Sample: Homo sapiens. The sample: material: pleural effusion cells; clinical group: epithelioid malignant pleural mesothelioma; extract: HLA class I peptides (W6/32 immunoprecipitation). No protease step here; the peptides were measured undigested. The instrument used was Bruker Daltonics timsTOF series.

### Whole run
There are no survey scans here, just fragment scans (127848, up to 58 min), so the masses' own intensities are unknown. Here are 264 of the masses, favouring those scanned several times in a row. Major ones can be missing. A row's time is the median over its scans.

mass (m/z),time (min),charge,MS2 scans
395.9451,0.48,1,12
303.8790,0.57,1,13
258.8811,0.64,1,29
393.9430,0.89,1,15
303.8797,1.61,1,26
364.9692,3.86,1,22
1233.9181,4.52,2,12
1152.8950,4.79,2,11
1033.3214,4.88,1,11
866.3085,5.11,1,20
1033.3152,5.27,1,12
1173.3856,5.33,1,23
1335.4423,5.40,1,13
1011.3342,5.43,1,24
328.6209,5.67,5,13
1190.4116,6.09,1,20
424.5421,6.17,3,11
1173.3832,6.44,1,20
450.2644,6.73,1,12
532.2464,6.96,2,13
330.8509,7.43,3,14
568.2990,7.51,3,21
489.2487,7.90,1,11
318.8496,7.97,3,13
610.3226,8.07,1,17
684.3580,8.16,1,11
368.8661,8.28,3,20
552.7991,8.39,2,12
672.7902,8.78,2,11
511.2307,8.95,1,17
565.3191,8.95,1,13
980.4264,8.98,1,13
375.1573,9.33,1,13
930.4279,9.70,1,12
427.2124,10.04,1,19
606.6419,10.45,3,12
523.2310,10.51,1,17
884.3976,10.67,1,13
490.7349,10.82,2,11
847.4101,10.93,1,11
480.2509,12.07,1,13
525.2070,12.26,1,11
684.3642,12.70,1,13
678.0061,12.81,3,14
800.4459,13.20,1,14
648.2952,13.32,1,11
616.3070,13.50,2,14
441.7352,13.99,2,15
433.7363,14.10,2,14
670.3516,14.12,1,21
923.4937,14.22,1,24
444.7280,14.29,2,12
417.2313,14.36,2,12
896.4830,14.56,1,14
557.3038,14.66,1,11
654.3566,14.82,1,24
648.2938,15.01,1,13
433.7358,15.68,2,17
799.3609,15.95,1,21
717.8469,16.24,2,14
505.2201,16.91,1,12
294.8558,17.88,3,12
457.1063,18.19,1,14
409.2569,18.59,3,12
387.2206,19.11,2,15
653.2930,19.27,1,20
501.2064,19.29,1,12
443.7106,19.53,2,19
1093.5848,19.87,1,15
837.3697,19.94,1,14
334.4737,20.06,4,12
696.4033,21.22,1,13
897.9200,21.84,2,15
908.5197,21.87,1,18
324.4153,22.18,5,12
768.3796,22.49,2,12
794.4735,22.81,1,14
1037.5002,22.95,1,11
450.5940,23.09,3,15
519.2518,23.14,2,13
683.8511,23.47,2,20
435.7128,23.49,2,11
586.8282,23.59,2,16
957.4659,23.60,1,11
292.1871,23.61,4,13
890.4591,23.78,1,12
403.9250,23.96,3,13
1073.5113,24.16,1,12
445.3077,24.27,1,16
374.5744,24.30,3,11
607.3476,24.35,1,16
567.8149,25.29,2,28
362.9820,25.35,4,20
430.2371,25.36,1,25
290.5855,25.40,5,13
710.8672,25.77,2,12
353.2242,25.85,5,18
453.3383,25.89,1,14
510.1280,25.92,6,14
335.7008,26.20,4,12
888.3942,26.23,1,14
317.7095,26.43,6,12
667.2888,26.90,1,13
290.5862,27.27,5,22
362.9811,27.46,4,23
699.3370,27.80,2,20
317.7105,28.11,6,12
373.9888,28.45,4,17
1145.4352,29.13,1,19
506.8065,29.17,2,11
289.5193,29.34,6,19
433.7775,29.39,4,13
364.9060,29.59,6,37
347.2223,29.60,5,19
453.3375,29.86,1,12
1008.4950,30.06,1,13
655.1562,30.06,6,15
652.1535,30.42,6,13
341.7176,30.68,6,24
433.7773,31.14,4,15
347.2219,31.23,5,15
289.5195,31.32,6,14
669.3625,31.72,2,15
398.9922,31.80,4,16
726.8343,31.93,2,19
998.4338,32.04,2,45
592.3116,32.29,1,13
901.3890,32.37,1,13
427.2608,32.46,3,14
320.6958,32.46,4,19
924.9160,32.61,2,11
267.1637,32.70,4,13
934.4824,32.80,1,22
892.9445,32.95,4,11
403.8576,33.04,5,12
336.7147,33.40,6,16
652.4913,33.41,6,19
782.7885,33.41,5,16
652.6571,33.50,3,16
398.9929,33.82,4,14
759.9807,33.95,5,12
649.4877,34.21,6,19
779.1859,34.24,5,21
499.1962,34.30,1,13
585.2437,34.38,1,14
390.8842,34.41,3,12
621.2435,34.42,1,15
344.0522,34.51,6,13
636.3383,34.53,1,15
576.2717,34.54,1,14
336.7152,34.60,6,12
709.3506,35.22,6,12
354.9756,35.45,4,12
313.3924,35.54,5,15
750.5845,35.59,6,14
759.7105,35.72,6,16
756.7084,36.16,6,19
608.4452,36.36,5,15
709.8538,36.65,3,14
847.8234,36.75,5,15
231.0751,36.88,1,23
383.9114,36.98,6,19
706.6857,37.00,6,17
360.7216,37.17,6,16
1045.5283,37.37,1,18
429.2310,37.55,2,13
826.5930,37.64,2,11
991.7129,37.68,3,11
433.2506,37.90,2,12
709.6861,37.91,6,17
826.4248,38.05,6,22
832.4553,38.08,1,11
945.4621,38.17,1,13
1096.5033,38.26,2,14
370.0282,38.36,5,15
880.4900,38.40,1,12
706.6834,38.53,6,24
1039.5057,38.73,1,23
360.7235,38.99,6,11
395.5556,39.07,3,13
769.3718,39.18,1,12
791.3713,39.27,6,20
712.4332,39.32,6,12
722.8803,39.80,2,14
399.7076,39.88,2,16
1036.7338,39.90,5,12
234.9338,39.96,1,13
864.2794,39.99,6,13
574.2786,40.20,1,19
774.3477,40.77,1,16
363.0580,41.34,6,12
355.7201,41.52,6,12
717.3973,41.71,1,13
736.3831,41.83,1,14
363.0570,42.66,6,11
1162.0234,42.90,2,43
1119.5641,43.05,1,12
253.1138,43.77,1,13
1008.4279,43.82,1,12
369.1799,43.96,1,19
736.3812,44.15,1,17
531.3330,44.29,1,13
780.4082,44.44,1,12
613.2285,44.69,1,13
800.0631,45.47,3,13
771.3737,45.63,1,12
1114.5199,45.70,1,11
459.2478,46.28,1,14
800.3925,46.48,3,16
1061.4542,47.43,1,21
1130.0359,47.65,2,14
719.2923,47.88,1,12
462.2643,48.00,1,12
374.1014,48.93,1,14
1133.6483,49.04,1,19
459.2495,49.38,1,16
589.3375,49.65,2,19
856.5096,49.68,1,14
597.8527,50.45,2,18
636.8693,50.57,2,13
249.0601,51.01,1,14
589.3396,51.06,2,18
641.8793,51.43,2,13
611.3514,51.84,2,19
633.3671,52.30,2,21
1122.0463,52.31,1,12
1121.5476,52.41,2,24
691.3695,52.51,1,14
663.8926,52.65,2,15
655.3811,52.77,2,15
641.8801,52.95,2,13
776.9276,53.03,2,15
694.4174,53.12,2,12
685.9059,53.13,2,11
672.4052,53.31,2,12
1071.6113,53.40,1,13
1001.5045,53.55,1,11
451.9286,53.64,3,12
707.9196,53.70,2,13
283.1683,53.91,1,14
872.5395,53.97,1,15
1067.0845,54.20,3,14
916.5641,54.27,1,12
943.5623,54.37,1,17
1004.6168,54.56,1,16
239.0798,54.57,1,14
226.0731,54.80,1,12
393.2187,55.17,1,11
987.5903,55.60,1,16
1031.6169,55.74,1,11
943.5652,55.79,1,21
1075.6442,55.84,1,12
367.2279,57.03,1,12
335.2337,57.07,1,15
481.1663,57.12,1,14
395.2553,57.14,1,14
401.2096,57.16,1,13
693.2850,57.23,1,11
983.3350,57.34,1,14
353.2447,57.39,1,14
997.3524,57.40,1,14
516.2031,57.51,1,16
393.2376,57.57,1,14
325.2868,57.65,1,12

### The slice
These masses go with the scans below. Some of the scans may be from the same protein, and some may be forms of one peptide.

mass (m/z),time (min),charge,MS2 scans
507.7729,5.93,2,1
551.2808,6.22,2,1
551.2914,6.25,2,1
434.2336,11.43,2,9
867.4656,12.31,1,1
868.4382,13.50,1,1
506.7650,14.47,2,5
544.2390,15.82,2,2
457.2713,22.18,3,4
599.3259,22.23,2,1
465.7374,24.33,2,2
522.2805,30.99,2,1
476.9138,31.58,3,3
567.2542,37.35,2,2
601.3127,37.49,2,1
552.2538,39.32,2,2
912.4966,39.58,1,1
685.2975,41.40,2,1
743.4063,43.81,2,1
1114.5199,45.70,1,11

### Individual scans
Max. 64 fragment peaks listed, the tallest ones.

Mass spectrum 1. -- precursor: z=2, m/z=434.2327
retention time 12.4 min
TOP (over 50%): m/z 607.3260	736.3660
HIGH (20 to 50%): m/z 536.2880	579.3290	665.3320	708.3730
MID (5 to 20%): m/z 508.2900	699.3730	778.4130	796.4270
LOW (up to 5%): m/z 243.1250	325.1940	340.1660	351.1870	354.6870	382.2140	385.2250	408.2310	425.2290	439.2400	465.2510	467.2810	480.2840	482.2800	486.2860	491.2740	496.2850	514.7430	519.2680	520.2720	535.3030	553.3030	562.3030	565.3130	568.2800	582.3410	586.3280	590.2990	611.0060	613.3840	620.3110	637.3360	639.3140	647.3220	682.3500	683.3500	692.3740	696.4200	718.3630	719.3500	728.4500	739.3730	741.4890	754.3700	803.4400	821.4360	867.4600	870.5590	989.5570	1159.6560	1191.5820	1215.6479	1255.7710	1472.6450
Proposed peptide: APRGPGAEL
Confidence in the match: 99%
From: Signal-induced proliferation-associated protein 1 (SIPA1, Q96FS4)
Peak assignments:
| m/z | ion |
|---|---|
| 325.1940 | b3 |
| 382.2140 | b4 |
| 408.2310 | internal PRGP |
| 425.2290 | precursor-H2O^2 |
| 465.2510 | internal PRGPG |
| 508.2900 | a6 |
| 519.2680 | b6-NH3 |
| 536.2880 | b6 |
| 579.3290 | a7 |
| 590.2990 | b7-NH3 |
| 607.3260 | b7 |
| 682.3500 | y7-NH3 |
| 699.3730 | y7 |
| 708.3730 | a8 |
| 718.3630 | b8-H2O |
| 719.3500 | b8-NH3 |
| 736.3660 | b8 |
| 778.4130 | y8-H2O |
| 796.4270 | y8 |
| 867.4600 | precursor |

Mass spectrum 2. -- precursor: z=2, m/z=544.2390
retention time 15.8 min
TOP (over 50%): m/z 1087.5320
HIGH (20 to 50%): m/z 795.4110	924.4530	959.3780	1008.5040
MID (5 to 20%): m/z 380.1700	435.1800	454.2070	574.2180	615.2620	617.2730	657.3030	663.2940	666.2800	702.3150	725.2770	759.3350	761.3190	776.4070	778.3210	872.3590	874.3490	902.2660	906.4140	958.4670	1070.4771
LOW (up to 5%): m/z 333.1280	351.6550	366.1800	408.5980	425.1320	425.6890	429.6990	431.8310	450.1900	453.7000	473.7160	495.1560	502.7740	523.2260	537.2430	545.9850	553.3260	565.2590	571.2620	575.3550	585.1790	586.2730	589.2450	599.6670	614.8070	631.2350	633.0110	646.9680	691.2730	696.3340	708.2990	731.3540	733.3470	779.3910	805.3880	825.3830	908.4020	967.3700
Proposed peptide: KSFSDHGFY
Confidence in the match: 99%
From: PALM2-AKAP2 fusion protein (PALM2AKAP2, Q9Y2D5)
Peak assignments:
| m/z | ion |
|---|---|
| 351.6550 | b6^2 |
| 380.1700 | b7^2 |
| 453.7000 | b8^2 |
| 523.2260 | y4 |
| 565.2590 | b5 |
| 702.3150 | b6 |
| 725.2770 | y6 |
| 759.3350 | b7 |
| 872.3590 | y7 |
| 906.4140 | b8 |
| 959.3780 | y8 |

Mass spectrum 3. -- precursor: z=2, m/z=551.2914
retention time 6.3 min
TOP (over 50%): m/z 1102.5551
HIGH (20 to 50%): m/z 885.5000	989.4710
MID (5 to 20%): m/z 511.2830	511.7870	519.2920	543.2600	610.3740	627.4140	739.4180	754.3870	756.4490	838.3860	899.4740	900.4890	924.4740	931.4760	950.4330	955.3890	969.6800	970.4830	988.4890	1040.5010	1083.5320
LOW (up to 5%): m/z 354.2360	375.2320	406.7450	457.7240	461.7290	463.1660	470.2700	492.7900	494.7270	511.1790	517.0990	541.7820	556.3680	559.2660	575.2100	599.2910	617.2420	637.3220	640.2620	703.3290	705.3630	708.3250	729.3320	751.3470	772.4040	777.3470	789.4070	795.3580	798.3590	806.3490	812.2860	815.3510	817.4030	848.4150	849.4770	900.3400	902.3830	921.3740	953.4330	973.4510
Proposed peptide: SEEEAAPKKI
Confidence in the match: 99%
From: SAM domain-containing protein SAMSN-1 (SAMSN1, Q9NSI8)
Peak assignments:
| m/z | ion |
|---|---|
| 556.3680 | y5 |
| 610.3740 | y6-NH3 |
| 617.2420 | b6 |
| 627.4140 | y6 |
| 739.4180 | y7-NH3 |
| 756.4490 | y7 |
| 885.5000 | y8 |
| 953.4330 | b9-NH3 |
| 970.4830 | b9 |

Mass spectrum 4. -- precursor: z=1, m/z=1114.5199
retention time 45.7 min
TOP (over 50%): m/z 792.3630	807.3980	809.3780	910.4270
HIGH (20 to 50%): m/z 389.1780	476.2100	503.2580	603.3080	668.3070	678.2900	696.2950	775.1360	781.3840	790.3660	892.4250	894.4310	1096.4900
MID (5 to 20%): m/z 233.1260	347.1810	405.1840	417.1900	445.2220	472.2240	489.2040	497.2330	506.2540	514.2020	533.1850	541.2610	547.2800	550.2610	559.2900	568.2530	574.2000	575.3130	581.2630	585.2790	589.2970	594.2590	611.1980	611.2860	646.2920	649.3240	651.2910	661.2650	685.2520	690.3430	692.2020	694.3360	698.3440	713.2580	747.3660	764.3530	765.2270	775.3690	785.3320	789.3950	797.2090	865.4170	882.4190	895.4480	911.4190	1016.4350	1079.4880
Proposed peptide: GYSPYQLTW
Confidence in the match: 99%
From: NF-kappa-B inhibitor alpha (NFKBIA, P25963)
Peak assignments:
| m/z | ion |
|---|---|
| 389.1780 | internal PYQ |
| 476.2100 | internal SPYQ |
| 506.2540 | internal YQLT |
| 547.2800 | y4 |
| 603.3080 | internal PYQLT |
| 668.3070 | a6 |
| 678.2900 | b6-H2O |
| 696.2950 | b6 |
| 781.3840 | a7 |
| 789.3950 | y6-H2O |
| 790.3660 | y6-NH3 |
| 807.3980 | y6 |
| 809.3780 | b7 |
| 882.4190 | a8 |
| 894.4310 | y7 |
| 895.4480 | y7+i |
| 910.4270 | b8 |
| 911.4190 | b8+i |

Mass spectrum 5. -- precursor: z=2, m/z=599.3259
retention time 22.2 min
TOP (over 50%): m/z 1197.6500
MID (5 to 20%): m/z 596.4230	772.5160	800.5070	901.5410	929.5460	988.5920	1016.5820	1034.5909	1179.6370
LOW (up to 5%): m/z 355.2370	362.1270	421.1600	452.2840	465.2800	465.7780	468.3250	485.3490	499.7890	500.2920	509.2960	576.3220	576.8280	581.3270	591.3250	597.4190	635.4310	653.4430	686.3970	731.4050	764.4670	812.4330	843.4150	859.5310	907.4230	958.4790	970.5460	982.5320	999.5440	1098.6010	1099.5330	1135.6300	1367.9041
Proposed peptide: VVRLKGFESY
Confidence in the match: 99%
From: Signal-induced proliferation-associated protein 1 (SIPA1, Q96FS4)
Peak assignments:
| m/z | ion |
|---|---|
| 355.2370 | b3 |
| 465.2800 | b8^2 |
| 468.3250 | b4 |
| 499.7890 | b9-H2O^2 |
| 500.2920 | b9-NH3^2 |
| 596.4230 | b5 |
| 597.4190 | b5+i |
| 635.4310 | b6-H2O |
| 653.4430 | b6 |
| 772.5160 | a7 |
| 800.5070 | b7 |
| 843.4150 | y7 |
| 929.5460 | b8 |
| 988.5920 | a9 |
| 999.5440 | y8 |
| 1016.5820 | b9 |
| 1098.6010 | y9 |
| 1197.6500 | precursor |

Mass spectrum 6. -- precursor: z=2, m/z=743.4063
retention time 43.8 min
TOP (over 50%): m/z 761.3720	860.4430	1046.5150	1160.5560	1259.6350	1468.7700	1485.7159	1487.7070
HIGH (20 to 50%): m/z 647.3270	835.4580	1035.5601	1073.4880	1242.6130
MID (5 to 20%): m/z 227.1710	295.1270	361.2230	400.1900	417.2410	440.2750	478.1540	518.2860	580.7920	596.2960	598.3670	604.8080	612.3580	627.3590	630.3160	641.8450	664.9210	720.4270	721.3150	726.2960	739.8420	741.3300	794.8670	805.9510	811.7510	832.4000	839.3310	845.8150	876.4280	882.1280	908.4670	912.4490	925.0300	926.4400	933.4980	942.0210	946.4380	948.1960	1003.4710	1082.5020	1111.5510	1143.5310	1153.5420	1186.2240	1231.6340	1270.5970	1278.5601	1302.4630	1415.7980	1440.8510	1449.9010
Proposed peptide: IIVNWVNETLRE
Confidence in the match: 99%
From: Plastin-2 (LCP1, P13796)
Peak assignments:
| m/z | ion |
|---|---|
| 227.1710 | b2 |
| 400.1900 | internal VNW |
| 417.2410 | y3 |
| 440.2750 | b4 |
| 518.2860 | y4 |
| 580.7920 | y9^2 |
| 630.3160 | y10^2 |
| 647.3270 | y5 |
| 761.3720 | y6 |
| 860.4430 | y7 |
| 1046.5150 | y8 |
| 1143.5310 | y9-NH3 |
| 1160.5560 | y9 |
| 1242.6130 | y10-NH3 |
| 1259.6350 | y10 |

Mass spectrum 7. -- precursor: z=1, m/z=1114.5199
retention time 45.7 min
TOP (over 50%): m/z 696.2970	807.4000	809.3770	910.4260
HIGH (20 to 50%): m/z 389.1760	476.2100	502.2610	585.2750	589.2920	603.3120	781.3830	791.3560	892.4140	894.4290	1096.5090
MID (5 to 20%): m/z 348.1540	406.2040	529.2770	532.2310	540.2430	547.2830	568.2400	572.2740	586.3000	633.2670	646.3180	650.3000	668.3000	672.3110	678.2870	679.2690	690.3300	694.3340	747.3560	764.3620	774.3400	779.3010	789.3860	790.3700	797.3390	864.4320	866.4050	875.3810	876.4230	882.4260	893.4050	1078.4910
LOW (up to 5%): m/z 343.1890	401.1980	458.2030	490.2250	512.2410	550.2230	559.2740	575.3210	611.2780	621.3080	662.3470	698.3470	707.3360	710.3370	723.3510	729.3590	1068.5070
Same precursor as scan 4 and at about the same time. The peaks in common include that scan's b6, b7, b8, y4, y6 and y7.
Proposed peptide: GYSPYQLTW
Confidence in the match: 99%
From: NF-kappa-B inhibitor alpha (NFKBIA, P25963)
Peak assignments:
| m/z | ion |
|---|---|
| 348.1540 | internal YSP |
| 389.1760 | internal PYQ |
| 476.2100 | internal SPYQ |
| 502.2610 | internal PYQL |
| 529.2770 | y4-H2O |
| 540.2430 | a5 |
| 547.2830 | y4 |
| 550.2230 | b5-H2O |
| 568.2400 | b5 |
| 603.3120 | internal PYQLT |
| 668.3000 | a6 |
| 678.2870 | b6-H2O |
| 679.2690 | b6-NH3 |
| 696.2970 | b6 |
| 781.3830 | a7 |
| 789.3860 | y6-H2O |
| 790.3700 | y6-NH3 |
| 807.4000 | y6 |
| 809.3770 | b7 |
| 876.4230 | y7-H2O |
| 882.4260 | a8 |
| 892.4140 | b8-H2O |
| 893.4050 | b8-NH3 |
| 894.4290 | y7 |
| 910.4260 | b8 |
| 1096.5090 | precursor-H2O |

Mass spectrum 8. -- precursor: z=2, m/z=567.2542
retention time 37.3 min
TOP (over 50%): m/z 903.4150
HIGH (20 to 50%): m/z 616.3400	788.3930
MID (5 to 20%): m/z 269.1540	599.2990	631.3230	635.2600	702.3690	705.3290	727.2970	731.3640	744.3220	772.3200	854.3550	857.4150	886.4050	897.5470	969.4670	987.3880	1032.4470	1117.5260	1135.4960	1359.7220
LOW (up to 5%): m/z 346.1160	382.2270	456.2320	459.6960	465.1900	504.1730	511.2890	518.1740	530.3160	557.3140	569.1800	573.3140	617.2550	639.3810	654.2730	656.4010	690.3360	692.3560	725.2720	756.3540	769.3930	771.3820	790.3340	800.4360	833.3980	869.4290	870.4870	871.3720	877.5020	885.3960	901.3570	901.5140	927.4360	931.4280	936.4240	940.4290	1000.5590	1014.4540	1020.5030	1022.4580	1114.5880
Proposed peptide: TEDGDSFLHL
Confidence in the match: 99%
From: NF-kappa-B inhibitor alpha (NFKBIA, P25963)
Peak assignments:
| m/z | ion |
|---|---|
| 269.1540 | y2 |
| 346.1160 | b3 |
| 382.2270 | y3 |
| 518.1740 | b5 |
| 616.3400 | y5 |
| 731.3640 | y6 |
| 788.3930 | y7 |
| 885.3960 | y8-H2O |
| 903.4150 | y8 |
| 1014.4540 | y9-H2O |
| 1032.4470 | y9 |

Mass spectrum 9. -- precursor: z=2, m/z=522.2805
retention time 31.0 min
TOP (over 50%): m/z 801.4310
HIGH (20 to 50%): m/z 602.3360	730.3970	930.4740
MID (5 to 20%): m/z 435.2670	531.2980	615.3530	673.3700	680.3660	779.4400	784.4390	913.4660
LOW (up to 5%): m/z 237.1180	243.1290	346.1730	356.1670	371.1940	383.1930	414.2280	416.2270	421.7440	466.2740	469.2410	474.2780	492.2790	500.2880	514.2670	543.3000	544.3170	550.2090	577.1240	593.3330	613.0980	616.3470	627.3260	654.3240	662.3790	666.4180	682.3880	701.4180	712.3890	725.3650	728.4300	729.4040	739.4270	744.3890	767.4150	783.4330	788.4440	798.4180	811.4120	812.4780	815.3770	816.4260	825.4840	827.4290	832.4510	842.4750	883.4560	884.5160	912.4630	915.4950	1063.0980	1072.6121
Proposed peptide: LEAGAAGLRW
Confidence in the match: 99%
From: Hsp70-binding protein 1 (HSPBP1, Q9NZL4)
Peak assignments:
| m/z | ion |
|---|---|
| 243.1290 | b2 |
| 371.1940 | b4 |
| 474.2780 | y3 |
| 514.2670 | y4-NH3 |
| 531.2980 | y4 |
| 602.3360 | y5 |
| 673.3700 | y6 |
| 730.3970 | y7 |
| 801.4310 | y8 |
| 912.4630 | y9-H2O |
| 930.4740 | y9 |

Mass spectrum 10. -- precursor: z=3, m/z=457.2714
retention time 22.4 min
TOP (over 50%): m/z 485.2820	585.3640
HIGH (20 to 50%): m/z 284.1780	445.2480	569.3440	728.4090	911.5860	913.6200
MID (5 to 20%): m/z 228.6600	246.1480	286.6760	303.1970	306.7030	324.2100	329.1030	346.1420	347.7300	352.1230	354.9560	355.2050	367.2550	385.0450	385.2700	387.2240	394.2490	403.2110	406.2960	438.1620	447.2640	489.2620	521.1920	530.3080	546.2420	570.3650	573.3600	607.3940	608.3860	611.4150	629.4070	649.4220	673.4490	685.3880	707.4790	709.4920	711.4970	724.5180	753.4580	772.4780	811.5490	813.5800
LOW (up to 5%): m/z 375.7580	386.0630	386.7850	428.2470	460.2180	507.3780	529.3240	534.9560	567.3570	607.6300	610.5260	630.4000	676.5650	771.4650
Proposed peptide: none found

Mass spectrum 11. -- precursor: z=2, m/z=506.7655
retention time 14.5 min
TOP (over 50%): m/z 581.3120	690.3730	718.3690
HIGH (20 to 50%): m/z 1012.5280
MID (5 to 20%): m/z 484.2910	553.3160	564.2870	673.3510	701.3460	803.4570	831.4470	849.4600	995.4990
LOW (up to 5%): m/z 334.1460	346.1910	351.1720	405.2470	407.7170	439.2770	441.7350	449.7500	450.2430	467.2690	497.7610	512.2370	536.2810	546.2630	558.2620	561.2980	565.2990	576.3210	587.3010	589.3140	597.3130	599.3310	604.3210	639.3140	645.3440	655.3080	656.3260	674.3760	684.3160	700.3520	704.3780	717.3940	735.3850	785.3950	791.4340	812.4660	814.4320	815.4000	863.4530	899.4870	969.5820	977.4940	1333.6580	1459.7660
Proposed peptide: NPRVNHLY
Confidence in the match: 99%
From: Plastin-2 (LCP1, P13796)
Peak assignments:
| m/z | ion |
|---|---|
| 351.1720 | b3-NH3 |
| 407.7170 | b7-NH3^2 |
| 439.2770 | a4 |
| 449.7500 | y7^2 |
| 450.2430 | b4-NH3 |
| 467.2690 | b4 |
| 497.7610 | precursor-H2O^2 |
| 546.2630 | y4 |
| 553.3160 | a5 |
| 564.2870 | b5-NH3 |
| 565.2990 | b5-NH3+i |
| 581.3120 | b5 |
| 604.3210 | internal PRVNH |
| 690.3730 | a6 |
| 700.3520 | b6-H2O |
| 701.3460 | b6-NH3 |
| 718.3690 | b6 |
| 803.4570 | a7 |
| 814.4320 | b7-NH3 |
| 831.4470 | b7 |
| 1012.5280 | precursor |

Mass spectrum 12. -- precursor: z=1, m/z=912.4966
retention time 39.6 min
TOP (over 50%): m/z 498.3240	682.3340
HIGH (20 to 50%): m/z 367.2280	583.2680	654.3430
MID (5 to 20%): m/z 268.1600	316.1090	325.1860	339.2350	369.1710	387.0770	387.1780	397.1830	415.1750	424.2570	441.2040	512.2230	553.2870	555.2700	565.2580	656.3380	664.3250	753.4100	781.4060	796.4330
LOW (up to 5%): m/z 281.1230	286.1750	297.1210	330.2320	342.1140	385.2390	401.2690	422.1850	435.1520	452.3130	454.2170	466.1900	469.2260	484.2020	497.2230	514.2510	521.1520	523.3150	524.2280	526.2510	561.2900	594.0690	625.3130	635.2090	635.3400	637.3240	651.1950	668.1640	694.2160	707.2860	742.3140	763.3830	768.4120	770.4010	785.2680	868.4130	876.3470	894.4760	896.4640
Proposed peptide: EEGVPAVVI
Confidence in the match: 99%
From: Plastin-2 (LCP1, P13796)
Peak assignments:
| m/z | ion |
|---|---|
| 268.1600 | internal VPA |
| 316.1090 | b3 |
| 325.1860 | internal GVPA |
| 330.2320 | y3 |
| 367.2280 | internal VPAV |
| 387.1780 | a4 |
| 401.2690 | y4 |
| 415.1750 | b4 |
| 498.3240 | y5 |
| 512.2230 | b5 |
| 555.2700 | a6 |
| 565.2580 | b6-H2O |
| 583.2680 | b6 |
| 654.3430 | a7 |
| 664.3250 | b7-H2O |
| 682.3340 | b7 |
| 753.4100 | a8 |
| 763.3830 | b8-H2O |
| 781.4060 | b8 |
| 894.4760 | precursor-H2O |

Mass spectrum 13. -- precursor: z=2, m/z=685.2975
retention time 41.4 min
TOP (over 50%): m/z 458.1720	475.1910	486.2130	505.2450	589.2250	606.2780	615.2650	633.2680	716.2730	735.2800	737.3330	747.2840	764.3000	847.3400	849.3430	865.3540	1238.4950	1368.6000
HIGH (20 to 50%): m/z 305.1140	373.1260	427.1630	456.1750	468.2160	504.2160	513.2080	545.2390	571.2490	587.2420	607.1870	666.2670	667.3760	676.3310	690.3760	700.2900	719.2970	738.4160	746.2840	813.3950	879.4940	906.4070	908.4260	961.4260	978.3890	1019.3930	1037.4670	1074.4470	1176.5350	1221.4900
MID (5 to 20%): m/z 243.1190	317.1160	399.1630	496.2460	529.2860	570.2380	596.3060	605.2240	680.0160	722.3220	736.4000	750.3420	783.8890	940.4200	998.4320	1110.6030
Proposed peptide: SDTSLEMTMGNAL
Confidence in the match: 90%
From: Corticosteroid-binding globulin (SERPINA6, P08185)
Peak assignments:
| m/z | ion |
|---|---|
| 373.1260 | b4-H2O |
| 486.2130 | b5-H2O |
| 504.2160 | b5 |
| 505.2450 | y5 |
| 606.2780 | y6 |
| 615.2650 | b6-H2O |
| 633.2680 | b6 |
| 719.2970 | y7-H2O |
| 737.3330 | y7 |
| 746.2840 | b7-H2O |
| 764.3000 | b7 |
| 847.3400 | b8-H2O |
| 849.3430 | y8-NH3 |
| 865.3540 | b8 |
| 961.4260 | y9-H2O |
| 978.3890 | b9-H2O |
| 1221.4900 | b12-NH3 |
| 1238.4950 | b12 |

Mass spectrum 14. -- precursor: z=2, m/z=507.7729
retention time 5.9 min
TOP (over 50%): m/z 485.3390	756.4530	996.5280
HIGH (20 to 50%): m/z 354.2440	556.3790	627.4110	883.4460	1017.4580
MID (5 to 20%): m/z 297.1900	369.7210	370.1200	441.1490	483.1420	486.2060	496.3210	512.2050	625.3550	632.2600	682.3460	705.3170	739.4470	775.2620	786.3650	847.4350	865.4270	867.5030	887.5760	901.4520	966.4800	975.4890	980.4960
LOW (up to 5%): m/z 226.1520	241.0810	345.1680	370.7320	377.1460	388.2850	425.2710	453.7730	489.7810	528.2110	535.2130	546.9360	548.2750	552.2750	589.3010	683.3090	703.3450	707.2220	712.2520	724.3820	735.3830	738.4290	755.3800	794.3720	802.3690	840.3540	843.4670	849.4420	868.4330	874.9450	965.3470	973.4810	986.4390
Against scan 3, this peptide measures about 87.04 Da lighter. The peaks in common include that scan's y5, y6 and y7. Moved by the same mass: scan 3's b9 to 883.4460 (b8 here).
Proposed peptide: EEEAAPKKI
Confidence in the match: 99%
From: SAM domain-containing protein SAMSN-1 (SAMSN1, Q9NSI8)
Peak assignments:
| m/z | ion |
|---|---|
| 226.1520 | internal PK |
| 241.0810 | b2-H2O |
| 297.1900 | internal APK |
| 354.2440 | internal PKK |
| 369.7210 | y7-H2O^2 |
| 370.1200 | b3-H2O |
| 388.2850 | y3 |
| 441.1490 | b4-H2O |
| 485.3390 | y4 |
| 512.2050 | b5-H2O |
| 556.3790 | y5 |
| 627.4110 | y6 |
| 738.4290 | y7-H2O |
| 739.4470 | y7-NH3 |
| 756.4530 | y7 |
| 865.4270 | b8-H2O |
| 867.5030 | y8-H2O |
| 883.4460 | b8 |

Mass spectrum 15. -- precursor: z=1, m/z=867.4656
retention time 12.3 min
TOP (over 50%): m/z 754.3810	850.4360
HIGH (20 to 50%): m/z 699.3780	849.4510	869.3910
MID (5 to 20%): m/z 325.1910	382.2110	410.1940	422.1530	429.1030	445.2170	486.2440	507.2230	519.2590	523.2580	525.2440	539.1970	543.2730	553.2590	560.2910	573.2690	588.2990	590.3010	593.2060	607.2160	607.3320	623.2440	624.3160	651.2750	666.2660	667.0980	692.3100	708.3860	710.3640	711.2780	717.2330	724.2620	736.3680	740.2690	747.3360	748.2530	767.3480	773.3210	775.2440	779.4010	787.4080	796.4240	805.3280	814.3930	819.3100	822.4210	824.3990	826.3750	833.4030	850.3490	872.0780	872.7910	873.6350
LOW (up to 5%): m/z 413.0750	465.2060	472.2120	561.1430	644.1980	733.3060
Same neutral mass as scan 1, in a different charge state and at about the same time. Shared peaks include that scan's b3, b4, b7, b8, y7 and y8.
Proposed peptide: APRGPGAEL
Confidence in the match: 99%
From: Signal-induced proliferation-associated protein 1 (SIPA1, Q96FS4)
Peak assignments:
| m/z | ion |
|---|---|
| 325.1910 | b3 |
| 382.2110 | b4 |
| 486.2440 | y5 |
| 519.2590 | b6-NH3 |
| 525.2440 | y6-H2O |
| 543.2730 | y6 |
| 590.3010 | b7-NH3 |
| 607.3320 | b7 |
| 699.3780 | y7 |
| 736.3680 | b8 |
| 779.4010 | y8-NH3 |
| 796.4240 | y8 |
| 849.4510 | precursor-H2O |
| 850.4360 | precursor-NH3 |

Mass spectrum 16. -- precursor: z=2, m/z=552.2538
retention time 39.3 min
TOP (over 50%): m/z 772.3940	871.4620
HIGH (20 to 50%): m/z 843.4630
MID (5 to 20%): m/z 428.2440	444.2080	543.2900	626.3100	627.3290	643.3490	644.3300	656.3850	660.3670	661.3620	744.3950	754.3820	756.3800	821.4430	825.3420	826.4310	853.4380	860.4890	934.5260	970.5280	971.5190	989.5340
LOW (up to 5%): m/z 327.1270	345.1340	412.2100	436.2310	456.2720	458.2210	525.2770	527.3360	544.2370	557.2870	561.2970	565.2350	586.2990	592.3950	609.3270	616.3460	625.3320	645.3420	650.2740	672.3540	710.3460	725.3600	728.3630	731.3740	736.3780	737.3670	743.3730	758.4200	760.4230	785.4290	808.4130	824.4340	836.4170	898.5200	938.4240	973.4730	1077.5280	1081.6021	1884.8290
Proposed peptide: no confident match

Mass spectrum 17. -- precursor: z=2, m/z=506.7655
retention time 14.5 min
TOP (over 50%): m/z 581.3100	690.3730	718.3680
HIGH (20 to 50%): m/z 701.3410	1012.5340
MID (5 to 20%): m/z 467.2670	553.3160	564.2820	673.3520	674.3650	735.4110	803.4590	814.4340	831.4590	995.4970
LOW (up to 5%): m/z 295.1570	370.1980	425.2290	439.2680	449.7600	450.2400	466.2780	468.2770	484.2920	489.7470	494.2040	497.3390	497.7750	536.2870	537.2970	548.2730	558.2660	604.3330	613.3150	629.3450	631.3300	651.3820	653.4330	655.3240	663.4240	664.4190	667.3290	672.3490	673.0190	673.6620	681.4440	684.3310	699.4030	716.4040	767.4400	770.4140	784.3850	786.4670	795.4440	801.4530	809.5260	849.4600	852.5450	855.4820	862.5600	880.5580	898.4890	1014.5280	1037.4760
The same precursor as scan 11 and at about the same time. The peaks in common include that scan's b4, b5, b6, b7 and y7^2.
Proposed peptide: NPRVNHLY
Confidence in the match: 99%
From: Plastin-2 (LCP1, P13796)
Peak assignments:
| m/z | ion |
|---|---|
| 295.1570 | y2 |
| 449.7600 | y7^2 |
| 450.2400 | b4-NH3 |
| 467.2670 | b4 |
| 468.2770 | b4+i |
| 497.7750 | precursor-H2O^2 |
| 553.3160 | a5 |
| 564.2820 | b5-NH3 |
| 581.3100 | b5 |
| 604.3330 | internal PRVNH |
| 690.3730 | a6 |
| 701.3410 | b6-NH3 |
| 718.3680 | b6 |
| 784.3850 | y6-NH3 |
| 801.4530 | y6 |
| 803.4590 | a7 |
| 814.4340 | b7-NH3 |
| 831.4590 | b7 |
| 898.4890 | y7 |
| 1012.5340 | precursor |

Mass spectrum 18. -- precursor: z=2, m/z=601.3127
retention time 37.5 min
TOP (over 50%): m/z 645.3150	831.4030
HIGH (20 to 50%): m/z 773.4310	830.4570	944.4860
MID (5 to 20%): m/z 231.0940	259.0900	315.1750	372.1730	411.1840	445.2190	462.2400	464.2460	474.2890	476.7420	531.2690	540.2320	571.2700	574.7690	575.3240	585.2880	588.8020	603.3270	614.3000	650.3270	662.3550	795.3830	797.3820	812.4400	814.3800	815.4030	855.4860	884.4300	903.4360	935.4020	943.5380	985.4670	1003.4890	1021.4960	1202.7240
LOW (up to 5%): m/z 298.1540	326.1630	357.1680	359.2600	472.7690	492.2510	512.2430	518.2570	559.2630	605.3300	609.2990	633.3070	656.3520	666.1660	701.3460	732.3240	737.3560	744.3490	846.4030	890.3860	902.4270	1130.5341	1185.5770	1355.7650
Proposed peptide: EEIGGLEDVKL
Confidence in the match: 99%
From: ATPase family gene 2 protein homolog B (AFG2B, Q9BVQ7)
Peak assignments:
| m/z | ion |
|---|---|
| 231.0940 | a2 |
| 259.0900 | b2 |
| 359.2600 | y3 |
| 372.1730 | b3 |
| 411.1840 | b4-H2O |
| 474.2890 | y4 |
| 603.3270 | y5 |
| 773.4310 | y7 |
| 812.4400 | y8-H2O |
| 830.4570 | y8 |
| 943.5380 | y9 |
Another precursor seems to contribute: EEIWKFSTY, charge 2, m/z 601.79; its peaks: y5 645.3150, y6 831.4030, y7 944.4860, b8 1021.4960

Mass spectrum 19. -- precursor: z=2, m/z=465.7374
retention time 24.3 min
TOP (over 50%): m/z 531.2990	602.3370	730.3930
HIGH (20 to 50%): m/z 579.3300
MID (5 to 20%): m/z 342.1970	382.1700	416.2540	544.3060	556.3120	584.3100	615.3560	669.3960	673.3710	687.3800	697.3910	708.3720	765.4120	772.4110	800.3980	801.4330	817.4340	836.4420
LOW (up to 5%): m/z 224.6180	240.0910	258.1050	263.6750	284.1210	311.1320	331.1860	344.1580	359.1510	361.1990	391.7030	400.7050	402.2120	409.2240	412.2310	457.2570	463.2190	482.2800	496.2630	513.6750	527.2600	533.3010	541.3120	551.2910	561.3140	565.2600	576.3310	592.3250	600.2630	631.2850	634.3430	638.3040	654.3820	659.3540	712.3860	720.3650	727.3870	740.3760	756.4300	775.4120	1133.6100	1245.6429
Against scan 9, the neutral mass is about 113.09 Da lighter. The peaks in common include that scan's y4, y5, y6, y7 and y8. Moved by the same mass: scan 9's b4 to 258.1050 (b3 here), y3 to 361.1990 (y2 here).
Proposed peptide: EAGAAGLRW
Confidence in the match: 99%
From: Hsp70-binding protein 1 (HSPBP1, Q9NZL4)
Peak assignments:
| m/z | ion |
|---|---|
| 240.0910 | b3-H2O |
| 258.1050 | b3 |
| 311.1320 | b4-H2O |
| 361.1990 | y2 |
| 382.1700 | b5-H2O |
| 457.2570 | y3-NH3 |
| 531.2990 | y4 |
| 602.3370 | y5 |
| 673.3710 | y6 |
| 708.3720 | b8-H2O |
| 730.3930 | y7 |
| 801.4330 | y8 |

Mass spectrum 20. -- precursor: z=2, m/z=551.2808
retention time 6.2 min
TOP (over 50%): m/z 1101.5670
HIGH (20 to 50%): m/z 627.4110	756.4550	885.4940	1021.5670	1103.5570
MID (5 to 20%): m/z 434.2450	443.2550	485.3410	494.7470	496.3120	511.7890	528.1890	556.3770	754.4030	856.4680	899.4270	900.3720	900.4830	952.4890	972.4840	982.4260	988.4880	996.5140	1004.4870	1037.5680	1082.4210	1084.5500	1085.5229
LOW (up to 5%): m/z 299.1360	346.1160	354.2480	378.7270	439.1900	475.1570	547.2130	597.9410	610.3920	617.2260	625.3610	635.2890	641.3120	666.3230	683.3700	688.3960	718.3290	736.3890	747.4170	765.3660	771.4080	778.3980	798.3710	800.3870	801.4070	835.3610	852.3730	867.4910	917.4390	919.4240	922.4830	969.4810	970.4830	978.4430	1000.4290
The same precursor as scan 3 and at about the same time. Recurring here: scan 3's b9, y5, y6, y7 and y8.
Proposed peptide: SEEEAAPKKI
Confidence in the match: 90%
From: SAM domain-containing protein SAMSN-1 (SAMSN1, Q9NSI8)
Peak assignments:
| m/z | ion |
|---|---|
| 346.1160 | b3 |
| 354.2480 | internal PKK |
| 378.7270 | y7^2 |
| 434.2450 | y8-H2O^2 |
| 443.2550 | y8^2 |
| 475.1570 | b4 |
| 485.3410 | y4 |
| 528.1890 | b5-H2O |
| 556.3770 | y5 |
| 610.3920 | y6-NH3 |
| 617.2260 | b6 |
| 627.4110 | y6 |
| 756.4550 | y7 |
| 867.4910 | y8-H2O |
| 885.4940 | y8 |
| 952.4890 | b9-H2O |
| 970.4830 | b9 |
| 996.5140 | y9-H2O |
| 1101.5670 | precursor |

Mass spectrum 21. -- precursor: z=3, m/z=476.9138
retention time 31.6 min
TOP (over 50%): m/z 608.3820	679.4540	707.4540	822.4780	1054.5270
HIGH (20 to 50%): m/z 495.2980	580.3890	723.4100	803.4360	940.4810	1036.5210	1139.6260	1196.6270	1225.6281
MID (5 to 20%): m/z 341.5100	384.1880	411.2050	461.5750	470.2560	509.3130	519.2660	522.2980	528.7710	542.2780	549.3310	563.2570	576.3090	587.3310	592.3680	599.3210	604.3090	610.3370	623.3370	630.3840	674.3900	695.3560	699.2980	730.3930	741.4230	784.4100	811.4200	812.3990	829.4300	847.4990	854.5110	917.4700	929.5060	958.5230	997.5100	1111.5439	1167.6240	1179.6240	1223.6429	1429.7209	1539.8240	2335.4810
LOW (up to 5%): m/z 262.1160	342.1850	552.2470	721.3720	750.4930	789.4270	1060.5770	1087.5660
Proposed peptide: SLSSVLSHVSGLGW
Confidence in the match: 80%
Also possible: anything else (20%)
From: Dehydrogenase/reductase SDR family member 1 (DHRS1, Q96LJ7), if the peptide is right
Peak assignments:
| m/z | ion |
|---|---|
| 262.1160 | y2 |
| 519.2660 | y5 |
| 587.3310 | b6 |
| 811.4200 | b8 |
| 997.5100 | b10 |
| 1036.5210 | b11-H2O |
| 1054.5270 | b11 |
| 1139.6260 | a12 |
| 1167.6240 | b12 |

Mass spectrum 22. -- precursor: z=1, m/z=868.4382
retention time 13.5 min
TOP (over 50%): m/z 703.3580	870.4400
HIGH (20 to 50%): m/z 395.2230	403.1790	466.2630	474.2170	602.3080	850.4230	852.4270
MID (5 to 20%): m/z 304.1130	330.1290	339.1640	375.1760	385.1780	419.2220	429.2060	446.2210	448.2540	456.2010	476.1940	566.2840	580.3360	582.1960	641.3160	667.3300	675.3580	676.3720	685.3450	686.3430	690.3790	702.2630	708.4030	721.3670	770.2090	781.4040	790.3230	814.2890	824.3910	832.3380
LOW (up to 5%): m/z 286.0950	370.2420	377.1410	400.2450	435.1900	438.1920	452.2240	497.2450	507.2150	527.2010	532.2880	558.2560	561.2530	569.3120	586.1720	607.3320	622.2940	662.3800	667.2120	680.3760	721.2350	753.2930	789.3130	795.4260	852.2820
Proposed peptide: STDVAKTF
Confidence in the match: 90%
Also possible: SSDIAKTF (5%)
From: Plastin-2 (LCP1, P13796)
Peak assignments (first sequence):
| m/z | ion |
|---|---|
| 304.1130 | b3 |
| 395.2230 | y3 |
| 403.1790 | b4 |
| 446.2210 | a5 |
| 448.2540 | y4-H2O |
| 456.2010 | b5-H2O |
| 466.2630 | y4 |
| 474.2170 | b5 |
| 602.3080 | b6 |
| 675.3580 | a7 |
| 676.3720 | a7+i |
| 685.3450 | b7-H2O |
| 703.3580 | b7 |
| 781.4040 | y7 |
| 850.4230 | precursor-H2O |

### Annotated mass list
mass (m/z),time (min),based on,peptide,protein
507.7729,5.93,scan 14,EEEAAPKKI,SAMSN1
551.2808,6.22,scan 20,SEEEAAPKKI,SAMSN1
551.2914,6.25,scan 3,SEEEAAPKKI,SAMSN1
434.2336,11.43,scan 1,APRGPGAEL,SIPA1
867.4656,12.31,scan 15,APRGPGAEL,SIPA1
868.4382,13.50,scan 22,STDVAKTF,LCP1
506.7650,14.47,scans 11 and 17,NPRVNHLY,LCP1
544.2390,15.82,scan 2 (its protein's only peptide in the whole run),KSFSDHGFY,PALM2AKAP2 (rests on one peptide)
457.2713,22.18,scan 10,unassigned,-
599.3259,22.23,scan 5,VVRLKGFESY,SIPA1
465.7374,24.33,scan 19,EAGAAGLRW,HSPBP1
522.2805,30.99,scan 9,LEAGAAGLRW,HSPBP1
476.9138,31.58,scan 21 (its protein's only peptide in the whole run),SLSSVLSHVSGLGW (uncertain),"DHRS1, if the peptide is right (rests on one peptide)"
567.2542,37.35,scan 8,TEDGDSFLHL,NFKBIA
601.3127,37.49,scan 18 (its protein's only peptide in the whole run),EEIGGLEDVKL,AFG2B (rests on one peptide)
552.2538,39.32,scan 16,unassigned,-
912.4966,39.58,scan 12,EEGVPAVVI,LCP1
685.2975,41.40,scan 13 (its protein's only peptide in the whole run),SDTSLEMTMGNAL,SERPINA6 (rests on one peptide)
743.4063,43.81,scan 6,IIVNWVNETLRE,LCP1
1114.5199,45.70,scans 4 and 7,GYSPYQLTW,NFKBIA

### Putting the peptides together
- Scans 1, 5 and 15: 2 peptides of Signal-induced proliferation-associated protein 1 (SIPA1, Q96FS4). These scans cover residues 370-379 and 567-575 of its 1042 residues.
- Scans 3, 14 and 20: 2 peptides of SAM domain-containing protein SAMSN-1 (SAMSN1, Q9NSI8). These scans cover residues 223-232 of its 373 residues.
- Scans 4, 7 and 8: 2 peptides of NF-kappa-B inhibitor alpha (NFKBIA, P25963). These scans cover residues 71-80 and 250-258 of its 317 residues.
- Scans 6, 11, 12, 17 and 22: 4 peptides of Plastin-2 (LCP1, P13796). These scans cover residues 83-90, 312-320, 410-417 and 520-531 of its 627 residues.
- Scans 9 and 19: 2 peptides of Hsp70-binding protein 1 (HSPBP1, Q9NZL4). These scans cover residues 154-163 of its 359 residues.